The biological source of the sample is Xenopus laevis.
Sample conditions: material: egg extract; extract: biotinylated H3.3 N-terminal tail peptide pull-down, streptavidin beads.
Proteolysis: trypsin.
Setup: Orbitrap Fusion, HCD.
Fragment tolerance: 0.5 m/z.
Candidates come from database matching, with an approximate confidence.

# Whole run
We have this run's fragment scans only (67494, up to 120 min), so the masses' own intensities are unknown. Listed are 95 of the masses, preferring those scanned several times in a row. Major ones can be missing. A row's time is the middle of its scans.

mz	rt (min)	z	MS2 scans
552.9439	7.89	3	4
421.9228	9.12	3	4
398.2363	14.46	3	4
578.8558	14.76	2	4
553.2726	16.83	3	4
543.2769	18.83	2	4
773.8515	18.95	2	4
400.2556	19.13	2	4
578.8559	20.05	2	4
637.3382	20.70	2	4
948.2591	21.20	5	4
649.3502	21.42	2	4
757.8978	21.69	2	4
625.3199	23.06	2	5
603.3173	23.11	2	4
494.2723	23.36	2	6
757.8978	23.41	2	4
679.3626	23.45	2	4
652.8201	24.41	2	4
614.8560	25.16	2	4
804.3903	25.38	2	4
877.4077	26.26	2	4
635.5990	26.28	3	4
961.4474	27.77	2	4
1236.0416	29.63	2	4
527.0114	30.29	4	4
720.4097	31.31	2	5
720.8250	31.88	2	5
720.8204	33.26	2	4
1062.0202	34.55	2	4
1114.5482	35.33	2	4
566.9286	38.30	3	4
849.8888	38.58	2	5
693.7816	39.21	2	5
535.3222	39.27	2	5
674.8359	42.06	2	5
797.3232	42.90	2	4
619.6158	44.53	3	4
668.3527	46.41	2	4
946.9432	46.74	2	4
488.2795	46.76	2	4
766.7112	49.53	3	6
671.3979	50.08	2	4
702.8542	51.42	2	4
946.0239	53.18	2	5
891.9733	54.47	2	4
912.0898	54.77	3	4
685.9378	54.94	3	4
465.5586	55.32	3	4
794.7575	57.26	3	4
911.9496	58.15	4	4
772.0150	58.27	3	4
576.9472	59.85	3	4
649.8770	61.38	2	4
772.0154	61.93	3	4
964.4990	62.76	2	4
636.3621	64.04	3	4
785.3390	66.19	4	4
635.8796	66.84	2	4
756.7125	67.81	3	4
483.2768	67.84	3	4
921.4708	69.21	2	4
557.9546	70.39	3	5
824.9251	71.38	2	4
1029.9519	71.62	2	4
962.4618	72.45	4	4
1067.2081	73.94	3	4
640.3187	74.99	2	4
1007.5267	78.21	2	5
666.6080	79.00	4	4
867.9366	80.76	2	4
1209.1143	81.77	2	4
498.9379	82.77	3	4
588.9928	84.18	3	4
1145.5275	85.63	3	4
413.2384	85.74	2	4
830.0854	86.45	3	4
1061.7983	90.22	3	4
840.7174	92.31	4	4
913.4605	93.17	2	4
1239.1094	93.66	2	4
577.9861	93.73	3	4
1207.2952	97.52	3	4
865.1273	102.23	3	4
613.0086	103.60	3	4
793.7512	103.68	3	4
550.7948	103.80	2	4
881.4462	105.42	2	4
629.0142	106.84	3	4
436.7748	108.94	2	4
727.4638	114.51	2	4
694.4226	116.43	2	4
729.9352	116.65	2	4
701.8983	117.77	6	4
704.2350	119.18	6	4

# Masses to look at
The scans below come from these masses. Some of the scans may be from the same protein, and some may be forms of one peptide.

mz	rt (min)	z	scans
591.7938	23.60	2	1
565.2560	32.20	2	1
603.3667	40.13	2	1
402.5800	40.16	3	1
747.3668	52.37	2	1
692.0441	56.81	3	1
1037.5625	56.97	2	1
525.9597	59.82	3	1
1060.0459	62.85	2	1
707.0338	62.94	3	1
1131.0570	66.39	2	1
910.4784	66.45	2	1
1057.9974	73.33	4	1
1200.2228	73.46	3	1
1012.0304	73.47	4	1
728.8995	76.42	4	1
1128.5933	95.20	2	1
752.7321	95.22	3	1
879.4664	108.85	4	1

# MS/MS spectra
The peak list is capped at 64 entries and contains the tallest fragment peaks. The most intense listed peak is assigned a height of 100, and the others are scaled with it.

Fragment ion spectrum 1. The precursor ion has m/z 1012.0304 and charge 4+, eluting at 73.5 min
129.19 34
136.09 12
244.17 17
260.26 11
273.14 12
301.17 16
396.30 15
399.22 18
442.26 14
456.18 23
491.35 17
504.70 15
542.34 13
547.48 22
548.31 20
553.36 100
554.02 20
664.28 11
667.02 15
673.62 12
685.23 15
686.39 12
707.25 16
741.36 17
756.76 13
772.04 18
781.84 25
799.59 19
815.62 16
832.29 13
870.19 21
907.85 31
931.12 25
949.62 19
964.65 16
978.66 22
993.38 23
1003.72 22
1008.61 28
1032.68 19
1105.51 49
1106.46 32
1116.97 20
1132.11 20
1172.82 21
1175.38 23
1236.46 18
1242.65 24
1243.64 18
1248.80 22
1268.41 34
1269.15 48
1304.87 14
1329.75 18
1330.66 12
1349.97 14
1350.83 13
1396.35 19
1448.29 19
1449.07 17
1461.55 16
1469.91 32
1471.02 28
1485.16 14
Best candidate: HYLHIIEDKPVYPAIYDRNGVLLSMPPIINGDHSR as its M+2 isotope - 45%; HYLHIIEDKPVYPAIYDRN[+0.9840]GVLLSMPPIINGDHSR as its M+1 isotope - 45%
The extra dalton could be deamidation or an isotope peak.
Peak annotations for the first candidate: y10++ (553.36), y10 (1105.51), y23++ (1268.41), y10 isotope (1106.46), b25++ (1469.91), b23+++ (907.85), y9 (1008.61), y3 (399.22), y11 (1236.46), y2-H2O (244.17), b2 (301.17), b3-H2O (396.30), y6 (685.23), y24++ (1349.97), b21+++ (832.29), b11++ (673.62), imm Y (136.09), a2 (273.14), b5 (664.28)

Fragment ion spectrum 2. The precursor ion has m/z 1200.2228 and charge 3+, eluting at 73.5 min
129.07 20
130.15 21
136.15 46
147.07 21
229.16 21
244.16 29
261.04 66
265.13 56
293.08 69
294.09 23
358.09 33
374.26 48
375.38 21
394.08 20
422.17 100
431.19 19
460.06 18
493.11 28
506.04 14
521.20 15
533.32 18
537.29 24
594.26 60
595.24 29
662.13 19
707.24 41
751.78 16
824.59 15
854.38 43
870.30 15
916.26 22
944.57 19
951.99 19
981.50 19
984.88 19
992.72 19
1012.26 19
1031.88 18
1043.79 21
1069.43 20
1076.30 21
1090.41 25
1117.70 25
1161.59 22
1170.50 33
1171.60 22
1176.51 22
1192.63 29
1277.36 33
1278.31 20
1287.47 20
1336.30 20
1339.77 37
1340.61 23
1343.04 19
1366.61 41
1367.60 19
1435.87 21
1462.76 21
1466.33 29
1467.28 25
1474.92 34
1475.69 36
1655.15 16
Best candidate: YEEVEPVAQHTGNMSDIDNETQQQFLGYINK as its M+1 isotope - 90%
Peak annotations: b3 (422.17), b2 (293.08), y2 (261.04), y5 (594.26), a2 (265.13), y3 (374.26), imm Y (136.15), y7 (854.38), y6 (707.24), y11 (1339.77), y26++ (1474.92), y22++ (1277.36), y2-NH3 (244.16), y5 isotope (595.24), y4 (537.29), y1-NH3 (130.15), y1 (147.07), y1-H2O (129.07), a3 (394.08), b4 (521.20)

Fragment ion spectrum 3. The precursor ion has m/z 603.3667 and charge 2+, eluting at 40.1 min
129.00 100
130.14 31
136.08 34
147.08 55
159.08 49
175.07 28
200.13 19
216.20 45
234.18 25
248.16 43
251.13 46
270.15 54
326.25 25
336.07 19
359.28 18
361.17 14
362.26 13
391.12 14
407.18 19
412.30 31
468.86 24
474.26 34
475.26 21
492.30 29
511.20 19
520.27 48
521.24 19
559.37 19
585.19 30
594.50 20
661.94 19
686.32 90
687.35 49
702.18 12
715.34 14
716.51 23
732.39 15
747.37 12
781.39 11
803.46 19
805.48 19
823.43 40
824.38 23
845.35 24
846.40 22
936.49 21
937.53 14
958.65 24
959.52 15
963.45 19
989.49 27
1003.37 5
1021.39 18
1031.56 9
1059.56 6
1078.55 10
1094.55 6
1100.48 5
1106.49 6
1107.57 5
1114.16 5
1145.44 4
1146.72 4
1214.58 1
Best candidate: LGVLHPDIITK - 99%
Peak annotations: y1-H2O (129.00), y6 (686.32), y1 (147.08), b3 (270.15), y6 isotope (687.35), b5 (520.27), y2 (248.16), y7 (823.43), y4 (474.26), y7++ (412.30), a5 (492.30), b8 (845.35), b9 (958.65), y8++ (468.86), y7 isotope (824.38), y8 (936.49), parent-H2O++ (594.50), b5 isotope (521.24), b7 (732.39), b9 isotope (959.52), y8 isotope (937.53), y3 (361.17), a10 (1031.56), b10 (1059.56)

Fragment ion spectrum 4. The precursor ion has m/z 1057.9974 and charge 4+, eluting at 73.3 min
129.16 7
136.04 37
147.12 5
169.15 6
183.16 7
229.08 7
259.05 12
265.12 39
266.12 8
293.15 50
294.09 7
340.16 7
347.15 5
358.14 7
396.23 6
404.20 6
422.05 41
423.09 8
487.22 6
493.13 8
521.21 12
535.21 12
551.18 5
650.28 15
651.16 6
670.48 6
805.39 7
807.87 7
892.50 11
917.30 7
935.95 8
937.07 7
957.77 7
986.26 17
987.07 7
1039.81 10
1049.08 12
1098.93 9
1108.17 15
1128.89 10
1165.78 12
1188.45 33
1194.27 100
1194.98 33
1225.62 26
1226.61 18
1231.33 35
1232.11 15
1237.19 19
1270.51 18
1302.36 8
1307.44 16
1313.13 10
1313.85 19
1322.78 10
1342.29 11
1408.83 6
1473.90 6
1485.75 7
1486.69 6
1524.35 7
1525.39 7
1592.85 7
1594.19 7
Best candidate: YEEVEPVAQHTGNMSDIDNETQQQFLGYINKDTSSLK - 99%
Peak annotations: y32+++ or b31+++ (1194.27), b2 (293.15), b3 (422.05), a2 (265.12), imm Y (136.04), y11 (1225.62), y23-H2O++ (1313.85), y33+++ (1237.19), y11 isotope (1226.61), y17++ (986.26), y6 or b5 (650.28), b4 (521.21), y5 (535.21), y8 (892.50), y23++ (1322.78), y35+++ (1313.13), y30+++ (1128.89), b3 isotope (423.09), y13 (1485.75), y28++ (1592.85), y1-H2O (129.16), y27++ (1524.35), b8 (917.30), y13 isotope (1486.69), y26++ (1473.90), b3-H2O (404.20), y1 (147.12), y3 (347.15)

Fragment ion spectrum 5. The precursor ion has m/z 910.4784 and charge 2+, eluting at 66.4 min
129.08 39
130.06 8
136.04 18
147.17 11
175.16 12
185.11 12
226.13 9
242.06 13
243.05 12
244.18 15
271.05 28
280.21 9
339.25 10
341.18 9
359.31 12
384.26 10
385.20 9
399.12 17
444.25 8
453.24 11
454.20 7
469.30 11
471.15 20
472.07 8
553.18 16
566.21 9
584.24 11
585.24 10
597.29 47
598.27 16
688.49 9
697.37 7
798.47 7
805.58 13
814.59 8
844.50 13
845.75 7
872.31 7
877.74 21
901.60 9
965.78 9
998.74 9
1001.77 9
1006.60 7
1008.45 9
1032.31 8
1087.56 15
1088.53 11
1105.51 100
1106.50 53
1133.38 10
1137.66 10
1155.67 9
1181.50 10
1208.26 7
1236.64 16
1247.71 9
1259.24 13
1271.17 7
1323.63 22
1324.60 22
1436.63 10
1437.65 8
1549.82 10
Best candidate: NGVLLSMPPIINGDHSR - 99%
Peak annotations: y10 (1105.51), y10 isotope (1106.50), b3 (271.05), y12 isotope (1324.60), y12 (1323.63), y3 (399.12), y11 (1236.64), y5-H2O or y10++ (553.18), y10-H2O (1087.56), y2-H2O (244.18), y1 (175.16), a5 (469.30), y10-H2O isotope (1088.53), b6 (584.24), b4 (384.26), y14 (1549.82), y13 (1436.63), b6-H2O (566.21), parent-H2O++ (901.60), y9 (1008.45), y13 isotope (1437.65), b16-H2O++ (814.59), y7 (798.47), b7-H2O (697.37)

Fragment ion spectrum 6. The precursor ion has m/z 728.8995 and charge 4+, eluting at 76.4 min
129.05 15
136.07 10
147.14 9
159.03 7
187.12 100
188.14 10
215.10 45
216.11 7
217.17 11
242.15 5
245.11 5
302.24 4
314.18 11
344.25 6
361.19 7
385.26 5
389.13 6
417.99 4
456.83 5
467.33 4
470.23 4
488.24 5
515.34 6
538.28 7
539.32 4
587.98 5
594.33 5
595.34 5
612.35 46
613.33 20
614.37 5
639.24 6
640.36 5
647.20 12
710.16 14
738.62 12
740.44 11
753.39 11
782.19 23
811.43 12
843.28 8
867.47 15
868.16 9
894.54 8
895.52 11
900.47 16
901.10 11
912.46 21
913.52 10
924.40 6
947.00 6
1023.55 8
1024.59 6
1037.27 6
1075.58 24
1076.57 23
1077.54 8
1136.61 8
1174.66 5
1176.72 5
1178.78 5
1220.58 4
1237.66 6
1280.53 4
Best candidate: TLVAIGTHDLDTISGPFVYTAKPPASIK - 99%
Peak annotations: a2 (187.12), y6 (612.35), b2 (215.10), y10 (1075.58), y15++ (782.19), y9 (912.46), y6 isotope (613.33), y26+++ (900.47), y25+++ (867.47), y1-H2O (129.05), y13++ or b14-H2O++ (710.16), y14++ (738.62), y8 (811.43), b3 (314.18), y7 (740.44), y21+++ (753.39), y9-NH3 (895.52), imm Y (136.07), y9 isotope (913.52), y1 (147.14), y9-H2O (894.54), b11 (1136.61), y5 (515.34), y18++ (947.00), b12 (1237.66), y2-H2O (242.15), y11++ (587.98), y6-NH3 (595.34), y6-H2O (594.33), y9++ (456.83), b4 (385.26), y11 (1174.66)

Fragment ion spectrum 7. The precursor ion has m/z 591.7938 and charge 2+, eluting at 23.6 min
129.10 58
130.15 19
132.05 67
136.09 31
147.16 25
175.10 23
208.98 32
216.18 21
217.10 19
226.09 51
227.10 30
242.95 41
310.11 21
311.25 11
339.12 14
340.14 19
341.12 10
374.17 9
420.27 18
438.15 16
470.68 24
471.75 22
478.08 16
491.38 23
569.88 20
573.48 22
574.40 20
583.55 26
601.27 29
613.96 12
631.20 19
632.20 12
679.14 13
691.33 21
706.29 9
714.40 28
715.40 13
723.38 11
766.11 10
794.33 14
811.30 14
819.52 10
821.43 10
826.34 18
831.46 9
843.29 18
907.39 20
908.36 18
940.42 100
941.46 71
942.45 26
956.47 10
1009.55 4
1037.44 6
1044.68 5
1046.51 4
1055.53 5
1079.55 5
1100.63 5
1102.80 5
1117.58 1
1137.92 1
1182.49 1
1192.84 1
Best candidate: NQPEIYQYK - 99%
Peak annotations: y7 (940.42), y7 isotope (941.46), y1-H2O (129.10), b2-NH3 (226.09), b2 (242.95), imm Y (136.09), y4 (601.27), y5 (714.40), y1 (147.16), y7++ (470.68), y2 (310.11), b3 (340.14), y6-NH3 (826.34), y3-H2O (420.27), y6 (843.29), y3 (438.15), y5 isotope (715.40)

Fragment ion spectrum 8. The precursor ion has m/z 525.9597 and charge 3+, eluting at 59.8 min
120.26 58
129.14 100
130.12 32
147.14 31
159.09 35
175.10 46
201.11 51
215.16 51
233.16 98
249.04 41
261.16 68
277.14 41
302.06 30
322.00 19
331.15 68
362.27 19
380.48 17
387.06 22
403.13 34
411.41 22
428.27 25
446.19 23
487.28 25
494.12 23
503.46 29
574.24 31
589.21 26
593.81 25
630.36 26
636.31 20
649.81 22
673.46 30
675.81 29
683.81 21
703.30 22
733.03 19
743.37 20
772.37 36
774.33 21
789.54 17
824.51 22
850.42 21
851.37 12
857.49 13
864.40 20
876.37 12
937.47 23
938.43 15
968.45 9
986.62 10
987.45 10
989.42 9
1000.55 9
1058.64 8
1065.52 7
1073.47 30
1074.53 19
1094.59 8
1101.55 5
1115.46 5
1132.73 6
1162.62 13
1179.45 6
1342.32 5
Best candidate: LFEISDVVVKDPSK - 99%
Peak annotations: y1-H2O (129.14), a2 (233.16), b2 (261.16), y3 (331.15), imm F (120.26), y7 (772.37), b7++ (403.13), y1 (147.14), y5 (574.24), y6 (673.46), y10 (1073.47), b4 (503.46), y11++ (593.81), y9++ (494.12), y4 (446.19), y7++ (387.06), y10 isotope (1074.53), a3 (362.27), y9 (986.62)

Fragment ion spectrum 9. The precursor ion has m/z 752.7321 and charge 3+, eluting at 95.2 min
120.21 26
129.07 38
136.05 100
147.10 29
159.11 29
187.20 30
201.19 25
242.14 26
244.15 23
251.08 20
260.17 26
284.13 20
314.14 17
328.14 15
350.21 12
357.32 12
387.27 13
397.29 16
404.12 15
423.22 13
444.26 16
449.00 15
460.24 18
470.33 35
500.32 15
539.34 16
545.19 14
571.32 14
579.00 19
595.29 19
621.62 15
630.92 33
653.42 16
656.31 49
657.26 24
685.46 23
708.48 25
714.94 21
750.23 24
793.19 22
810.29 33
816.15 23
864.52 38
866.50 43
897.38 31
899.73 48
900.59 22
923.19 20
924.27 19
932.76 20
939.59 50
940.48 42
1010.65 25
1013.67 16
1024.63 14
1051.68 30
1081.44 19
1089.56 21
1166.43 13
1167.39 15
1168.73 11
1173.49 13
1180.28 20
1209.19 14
Best candidate: SVPETPPDIFYAPSVPVAELK - 99%
Peak annotations: imm Y (136.05), y9 (939.59), y6 (656.31), y1-H2O (129.07), y9++ (470.33), b2 (187.20), y1 (147.10), a2 (159.11), y2-H2O (242.14), y2 (260.17), imm F (120.21), y10 (1010.65), y6 isotope (657.26), b3 (284.13), y4 (460.24)

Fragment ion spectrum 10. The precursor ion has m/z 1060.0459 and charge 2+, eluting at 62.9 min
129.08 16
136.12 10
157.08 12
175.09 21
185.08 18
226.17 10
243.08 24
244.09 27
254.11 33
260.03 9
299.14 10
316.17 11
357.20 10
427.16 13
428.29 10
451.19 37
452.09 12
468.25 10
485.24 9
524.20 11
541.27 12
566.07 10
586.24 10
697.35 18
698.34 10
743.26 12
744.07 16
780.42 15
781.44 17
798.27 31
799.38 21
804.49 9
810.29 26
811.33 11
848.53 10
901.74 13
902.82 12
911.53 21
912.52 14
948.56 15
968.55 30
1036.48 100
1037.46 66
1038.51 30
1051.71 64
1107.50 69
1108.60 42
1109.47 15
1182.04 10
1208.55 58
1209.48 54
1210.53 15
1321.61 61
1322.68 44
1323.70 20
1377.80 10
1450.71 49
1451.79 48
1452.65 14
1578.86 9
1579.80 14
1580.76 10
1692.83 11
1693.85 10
Best candidate: ALNQNKELTAPELMDLYR - 99%
Peak annotations: y8 (1036.48), y9 (1107.50), y8 isotope (1037.46), y11 (1321.61), y10 (1208.55), y10 isotope (1209.48), y12 (1450.71), y12 isotope (1451.79), y11 isotope (1322.68), y9 isotope (1108.60), y3 (451.19), b7 (798.27), y6 (810.29), y1 (175.09), b8 (911.53), b7 isotope (799.38), b2 (185.08), y5 (697.35), b7-H2O (780.42), b8 isotope (912.52), b4 (427.16), b5 (541.27), a2 or y1-H2O (157.08), y3 isotope (452.09), y14 (1692.83), y6 isotope (811.33), b5-NH3 (524.20), y14 isotope (1693.85), b3 (299.14), y5 isotope (698.34), imm Y (136.12), y13 (1578.86)

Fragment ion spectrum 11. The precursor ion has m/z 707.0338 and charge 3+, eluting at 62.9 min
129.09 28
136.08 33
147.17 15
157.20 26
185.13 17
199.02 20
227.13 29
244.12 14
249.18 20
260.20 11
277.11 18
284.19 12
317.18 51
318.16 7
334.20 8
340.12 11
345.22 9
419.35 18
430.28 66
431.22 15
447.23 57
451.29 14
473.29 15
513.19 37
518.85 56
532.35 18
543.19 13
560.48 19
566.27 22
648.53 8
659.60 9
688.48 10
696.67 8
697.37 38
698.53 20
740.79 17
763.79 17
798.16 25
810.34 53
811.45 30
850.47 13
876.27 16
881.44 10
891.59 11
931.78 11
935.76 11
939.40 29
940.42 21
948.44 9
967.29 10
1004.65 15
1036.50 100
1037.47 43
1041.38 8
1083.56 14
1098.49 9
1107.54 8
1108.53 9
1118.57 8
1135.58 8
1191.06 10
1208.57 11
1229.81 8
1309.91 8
Same neutral mass as scan 10, at another charge and at about the same time. Recurring here: scan 10's b2, y3, y5, y6, y8, y9 and y10.
Best candidate: ALNQNKELTAPELMDLYR - 99%
Peak annotations: y8 (1036.50), y8++ (518.85), y6 (810.34), y8 isotope (1037.47), y5 (697.37), a5 (513.19), imm Y (136.08), y6 isotope (811.45), y7 (939.40), y4 (566.27), y7 isotope (940.42), y5 isotope (698.53), b2 (185.13), y3 (451.29), b10 (1083.56), y10 (1208.57), b16++ (891.59), y9 (1107.54)

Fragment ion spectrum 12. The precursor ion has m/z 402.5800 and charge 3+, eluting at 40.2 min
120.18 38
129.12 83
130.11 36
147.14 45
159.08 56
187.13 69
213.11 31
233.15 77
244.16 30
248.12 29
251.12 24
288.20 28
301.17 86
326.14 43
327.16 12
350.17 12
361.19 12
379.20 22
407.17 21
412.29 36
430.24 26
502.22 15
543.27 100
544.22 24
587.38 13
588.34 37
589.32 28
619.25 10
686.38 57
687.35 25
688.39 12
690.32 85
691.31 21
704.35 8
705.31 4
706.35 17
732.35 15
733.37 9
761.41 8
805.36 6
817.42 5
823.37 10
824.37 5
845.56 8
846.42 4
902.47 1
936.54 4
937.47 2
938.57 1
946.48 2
The same neutral mass as scan 3, at another charge and at about the same time. Recurring here: that scan's b8, y1, y2, y3, y6, y7, y7++ and y8.
Best candidate: LGVLHPDIITK - 99%
Peak annotations: y1-H2O (129.12), y6 (686.38), y1 (147.14), y7++ (412.29), y2 (248.12), y6 isotope (687.35), b7 (732.35), b5-H2O (502.22), y3 (361.19), y7 (823.37), b7 isotope (733.37), b8 (845.56), y7-H2O (805.36), y7 isotope (824.37), b8 isotope (846.42), y8 (936.54), y8 isotope (937.47)

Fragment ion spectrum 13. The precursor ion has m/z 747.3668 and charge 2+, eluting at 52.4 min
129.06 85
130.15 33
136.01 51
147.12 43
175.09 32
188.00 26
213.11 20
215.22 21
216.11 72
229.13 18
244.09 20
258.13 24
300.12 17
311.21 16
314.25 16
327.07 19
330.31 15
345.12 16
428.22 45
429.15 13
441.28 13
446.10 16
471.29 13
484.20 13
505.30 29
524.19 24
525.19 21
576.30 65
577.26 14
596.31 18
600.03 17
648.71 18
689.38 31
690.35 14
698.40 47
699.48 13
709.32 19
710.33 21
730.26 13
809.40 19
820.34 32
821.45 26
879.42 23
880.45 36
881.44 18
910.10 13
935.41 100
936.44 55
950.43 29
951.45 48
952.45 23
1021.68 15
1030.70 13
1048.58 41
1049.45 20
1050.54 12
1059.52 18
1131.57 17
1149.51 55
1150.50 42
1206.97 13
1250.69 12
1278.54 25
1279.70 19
Best candidate: NTETIDMIASATAR - 99%
Peak annotations: y9 (935.41), b2 (216.11), y6 (576.30), y9 isotope (936.44), y11 (1149.51), b4-H2O (428.22), y11 isotope (1150.50), y10 (1048.58), y8 (820.34), y1 (175.09), y7 (689.38), y5 (505.30), a2 (188.00), y12 (1278.54), y10 isotope (1049.45), y12 isotope (1279.70), b3-H2O (327.07), b10-NH3 (1059.52), y2-NH3 (229.13), y11-H2O (1131.57), b4 (446.10), b3 (345.12), y6 isotope (577.26)

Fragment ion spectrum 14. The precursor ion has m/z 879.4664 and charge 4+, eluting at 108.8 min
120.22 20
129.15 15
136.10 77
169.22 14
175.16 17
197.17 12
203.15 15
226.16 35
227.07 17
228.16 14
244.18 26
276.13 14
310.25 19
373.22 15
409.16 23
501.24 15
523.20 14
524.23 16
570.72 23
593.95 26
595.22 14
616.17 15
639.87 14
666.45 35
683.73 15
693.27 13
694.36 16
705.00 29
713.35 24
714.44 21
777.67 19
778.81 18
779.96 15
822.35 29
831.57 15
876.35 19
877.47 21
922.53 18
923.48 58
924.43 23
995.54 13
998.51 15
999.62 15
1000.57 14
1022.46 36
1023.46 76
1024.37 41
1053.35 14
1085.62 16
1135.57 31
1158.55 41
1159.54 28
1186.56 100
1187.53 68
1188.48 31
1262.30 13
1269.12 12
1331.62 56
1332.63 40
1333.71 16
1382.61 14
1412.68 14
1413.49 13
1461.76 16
Best candidate: RAWALDYFYPQFQVGVIEPVLVTEVANPHR - 99%
Peak annotations: b9 (1186.56), imm Y (136.10), b8 (1023.46), b9 isotope (1187.53), y8 (923.48), y12 (1331.62), b8 isotope (1024.37), a9 (1158.55), y12 isotope (1332.63), y9 (1022.46), y12++ (666.45), y10 (1135.57), y7 (822.35), b9++ (593.95), b6 (713.35), y8 isotope (924.43), y3 (409.16), b7 (876.35), y1 (175.16), b25++ (1461.76), y22+++ (831.57), a1 (129.15), y4 (523.20), y6 (693.27)

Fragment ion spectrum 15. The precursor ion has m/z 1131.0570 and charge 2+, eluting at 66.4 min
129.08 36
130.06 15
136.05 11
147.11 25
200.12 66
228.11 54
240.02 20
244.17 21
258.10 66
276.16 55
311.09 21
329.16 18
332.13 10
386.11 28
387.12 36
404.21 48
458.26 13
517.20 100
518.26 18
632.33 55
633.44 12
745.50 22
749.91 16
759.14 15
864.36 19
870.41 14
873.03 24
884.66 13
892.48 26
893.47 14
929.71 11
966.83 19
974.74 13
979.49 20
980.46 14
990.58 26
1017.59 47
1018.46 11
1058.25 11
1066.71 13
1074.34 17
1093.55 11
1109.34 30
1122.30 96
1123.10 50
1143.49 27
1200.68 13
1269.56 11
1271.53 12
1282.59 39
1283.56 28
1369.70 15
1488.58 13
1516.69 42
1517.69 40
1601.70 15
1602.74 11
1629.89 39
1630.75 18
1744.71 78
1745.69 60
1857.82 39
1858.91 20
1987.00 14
Best candidate: NITFTQERYESFIDLQEK - 99%
Peak annotations: y4 (517.20), parent-H2O++ (1122.30), b14 (1744.71), y2-H2O (258.10), a2 (200.12), b14 isotope (1745.69), y2 (276.16), y5 (632.33), b2 (228.11), y3 (404.21), y16++ (1017.59), b12 (1516.69), b12 isotope (1517.69), b10 (1282.59), b13 (1629.89), b15 (1857.82), y1-H2O (129.08), b10 isotope (1283.56), y3-H2O (386.11), b8 (990.58), y7 (892.48), y1 (147.11), b14++ (873.03), y6 (745.50), b3-H2O (311.09), b15 isotope (1858.91), y8 (979.49), y15++ (966.83), b3 (329.16), b13 isotope (1630.75), y4 isotope (518.26), y17++ (1074.34), b11 (1369.70), b12++ (759.14), y8 isotope (980.46), b4-H2O (458.26), y14-H2O++ (884.66), y5 isotope (633.44), y10 (1271.53), b17++ (1058.25), b15++ (929.71), imm Y (136.05)

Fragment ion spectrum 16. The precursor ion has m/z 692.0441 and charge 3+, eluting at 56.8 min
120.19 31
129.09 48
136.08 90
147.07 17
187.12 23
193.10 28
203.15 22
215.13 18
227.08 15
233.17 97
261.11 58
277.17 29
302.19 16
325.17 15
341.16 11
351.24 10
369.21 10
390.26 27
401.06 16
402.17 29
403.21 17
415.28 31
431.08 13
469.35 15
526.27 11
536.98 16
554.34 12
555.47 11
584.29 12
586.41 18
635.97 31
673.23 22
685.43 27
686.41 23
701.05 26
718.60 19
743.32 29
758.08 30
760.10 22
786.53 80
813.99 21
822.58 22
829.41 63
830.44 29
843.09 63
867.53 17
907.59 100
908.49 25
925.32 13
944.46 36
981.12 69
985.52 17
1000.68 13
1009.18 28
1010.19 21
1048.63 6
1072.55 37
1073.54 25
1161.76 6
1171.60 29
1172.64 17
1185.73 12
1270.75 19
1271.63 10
Against scan 8, the neutral mass is about 498.25 Da heavier. The peaks in common include scan 8's b2. Shifted by that mass: that scan's y3 to 829.41 (y8 here), y4 to 944.46 (y9 here), y5 to 1072.55 (y10 here), y6 to 1171.60 (y11 here), y7 to 1270.75 (y12 here).
Best candidate: LFEISDVVVKDPSKDVGAR - 99%
Peak annotations: y17++ (907.59), a2 (233.17), y15++ (786.53), y18++ (981.12), y16++ (843.09), y8 (829.41), b2 (261.11), y10 (1072.55), y9 (944.46), y12++ (635.97), y8++ (415.28), imm F (120.19), y14++ (743.32), y4 (402.17), y8 isotope (830.44), y11 (1171.60), b3 (390.26), y13++ (685.43), y10 isotope (1073.54), y12 (1270.75), y11++ (586.41), y11 isotope (1172.64), y10++ (536.98), y12 isotope (1271.63)

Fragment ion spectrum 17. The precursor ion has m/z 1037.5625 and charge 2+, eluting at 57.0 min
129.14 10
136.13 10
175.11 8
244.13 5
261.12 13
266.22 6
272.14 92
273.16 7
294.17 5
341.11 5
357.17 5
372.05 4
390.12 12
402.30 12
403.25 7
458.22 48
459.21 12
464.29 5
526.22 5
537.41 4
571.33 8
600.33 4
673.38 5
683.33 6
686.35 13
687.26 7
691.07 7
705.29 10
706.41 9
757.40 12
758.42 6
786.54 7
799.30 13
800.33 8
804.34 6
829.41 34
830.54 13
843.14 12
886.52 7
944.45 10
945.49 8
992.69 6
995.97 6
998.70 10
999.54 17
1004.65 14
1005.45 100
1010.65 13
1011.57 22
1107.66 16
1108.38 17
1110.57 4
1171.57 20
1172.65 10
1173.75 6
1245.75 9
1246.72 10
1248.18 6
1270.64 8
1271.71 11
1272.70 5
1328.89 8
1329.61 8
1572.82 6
The same neutral mass as scan 16, in a different charge state and at about the same time. The peaks in common include scan 16's b2, b3, y4, y8, y9, y11, y12 and y16++.
Best candidate: LFEISDVVVKDPSKDVGAR - 99%
Peak annotations: y8 (829.41), y11 (1171.57), b2 (261.12), y8 isotope (830.54), y16++ (843.14), y4 (402.30), b3 (390.12), b6 (705.29), y11 isotope (1172.65), y9 (944.45), b11 (1245.75), y12 (1270.64), y1 (175.11), b7 (804.34), b2-NH3 (244.13), b3-H2O (372.05)

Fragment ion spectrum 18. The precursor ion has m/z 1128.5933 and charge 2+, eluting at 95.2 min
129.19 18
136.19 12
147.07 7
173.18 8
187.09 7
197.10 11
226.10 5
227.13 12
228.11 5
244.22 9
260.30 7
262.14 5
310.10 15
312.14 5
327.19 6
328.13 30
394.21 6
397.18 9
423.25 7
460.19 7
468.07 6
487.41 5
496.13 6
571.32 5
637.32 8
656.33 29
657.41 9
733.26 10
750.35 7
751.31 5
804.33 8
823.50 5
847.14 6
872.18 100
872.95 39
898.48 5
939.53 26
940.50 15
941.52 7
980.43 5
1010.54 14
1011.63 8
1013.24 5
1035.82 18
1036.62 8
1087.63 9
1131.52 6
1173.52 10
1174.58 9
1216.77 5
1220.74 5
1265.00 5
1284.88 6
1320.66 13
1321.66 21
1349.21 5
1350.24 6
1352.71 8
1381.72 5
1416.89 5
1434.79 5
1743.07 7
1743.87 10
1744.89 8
Same neutral mass as scan 9, in a different charge state and at about the same time. Recurring here: that scan's b2, y1, y2, y4, y6, y9 and y10.
Best candidate: SVPETPPDIFYAPSVPVAELK - 99%
Peak annotations: y16++ (872.18), y6 (656.33), y9 (939.53), y19++ (1035.82), y1-H2O (129.19), y9 isotope (940.50), y10 (1010.54), y12 (1320.66), imm Y (136.19), y11 (1173.52), y6 isotope (657.41), y11 isotope (1174.58), y10 isotope (1011.63), y1 (147.07), b2 (187.09), y4 (460.19), y2 (260.30), b5-H2O (496.13)

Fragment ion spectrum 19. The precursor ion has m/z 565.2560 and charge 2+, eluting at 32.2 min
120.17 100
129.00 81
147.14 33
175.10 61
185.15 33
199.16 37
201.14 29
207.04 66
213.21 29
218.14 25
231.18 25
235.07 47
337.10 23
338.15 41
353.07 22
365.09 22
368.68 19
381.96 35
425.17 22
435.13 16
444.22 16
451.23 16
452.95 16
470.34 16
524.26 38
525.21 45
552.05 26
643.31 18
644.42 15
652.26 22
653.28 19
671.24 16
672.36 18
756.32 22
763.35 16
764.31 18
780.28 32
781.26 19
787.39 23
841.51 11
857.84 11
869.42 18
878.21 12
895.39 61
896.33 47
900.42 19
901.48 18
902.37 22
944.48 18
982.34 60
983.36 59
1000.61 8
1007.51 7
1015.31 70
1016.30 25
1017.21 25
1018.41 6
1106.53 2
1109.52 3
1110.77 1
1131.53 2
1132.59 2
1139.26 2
Best candidate: FSDQQWYR - 99%
Peak annotations: a2 (207.04), y1 (175.10), y6 (895.39), y7 (982.34), b2 (235.07), y2 (338.15), y3 (524.26), y5 (780.28), y4 (652.26), y5 isotope (781.26), a6 (764.31), y5-NH3 (763.35)

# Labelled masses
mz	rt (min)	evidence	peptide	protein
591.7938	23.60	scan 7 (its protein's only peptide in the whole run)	NQPEIYQYK	elp6 (rests on one peptide)
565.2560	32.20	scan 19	FSDQQWYR	tdrd6.L
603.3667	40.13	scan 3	LGVLHPDIITK	farsb.L
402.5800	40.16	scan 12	LGVLHPDIITK	farsb.L
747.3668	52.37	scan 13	NTETIDMIASATAR	tdrd6.L
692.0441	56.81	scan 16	LFEISDVVVKDPSKDVGAR	farsb.L
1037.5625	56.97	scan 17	LFEISDVVVKDPSKDVGAR	farsb.L
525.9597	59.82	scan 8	LFEISDVVVKDPSK	farsb.L
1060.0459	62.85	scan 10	ALNQNKELTAPELMDLYR	farsb.L
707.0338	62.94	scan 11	ALNQNKELTAPELMDLYR	farsb.L
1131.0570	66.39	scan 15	NITFTQERYESFIDLQEK	farsb.L
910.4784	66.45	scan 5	NGVLLSMPPIINGDHSR	farsb.L
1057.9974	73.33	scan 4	YEEVEPVAQHTGNMSDIDNETQQQFLGYINKDTSSLK	tdrd6.L
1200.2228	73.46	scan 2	YEEVEPVAQHTGNMSDIDNETQQQFLGYINK as its M+1 isotope	tdrd6.L
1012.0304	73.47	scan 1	HYLHIIEDKPVYPAIYDRNGVLLSMPPIINGDHSR as its M+2 isotope (uncertain)	farsb.L
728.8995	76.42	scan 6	TLVAIGTHDLDTISGPFVYTAKPPASIK	farsb.L
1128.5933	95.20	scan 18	SVPETPPDIFYAPSVPVAELK	tdrd6.L
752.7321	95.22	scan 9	SVPETPPDIFYAPSVPVAELK	tdrd6.L
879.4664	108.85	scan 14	RAWALDYFYPQFQVGVIEPVLVTEVANPHR	tdrd6.L

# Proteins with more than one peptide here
- Scans 1, 3, 5, 6, 8, 10, 11, 12, 15, 16 and 17: 8 peptides of Phenylalanine--tRNA ligase beta subunit (farsb.L, Q7T0M8). These scans cover residues 129-146, 156-183, 186-203, 210-244, 475-493 and 560-570 of its 588 residues.
- Scans 2, 4, 9, 13, 14, 18 and 19: 6 peptides of Tudor domain-containing 6-like isoform X1 (tdrd6.L, A0A8J0VDF8). These scans cover residues 248-277, 472-492, 676-712, 982-995 and 1017-1024 of its 2478 residues.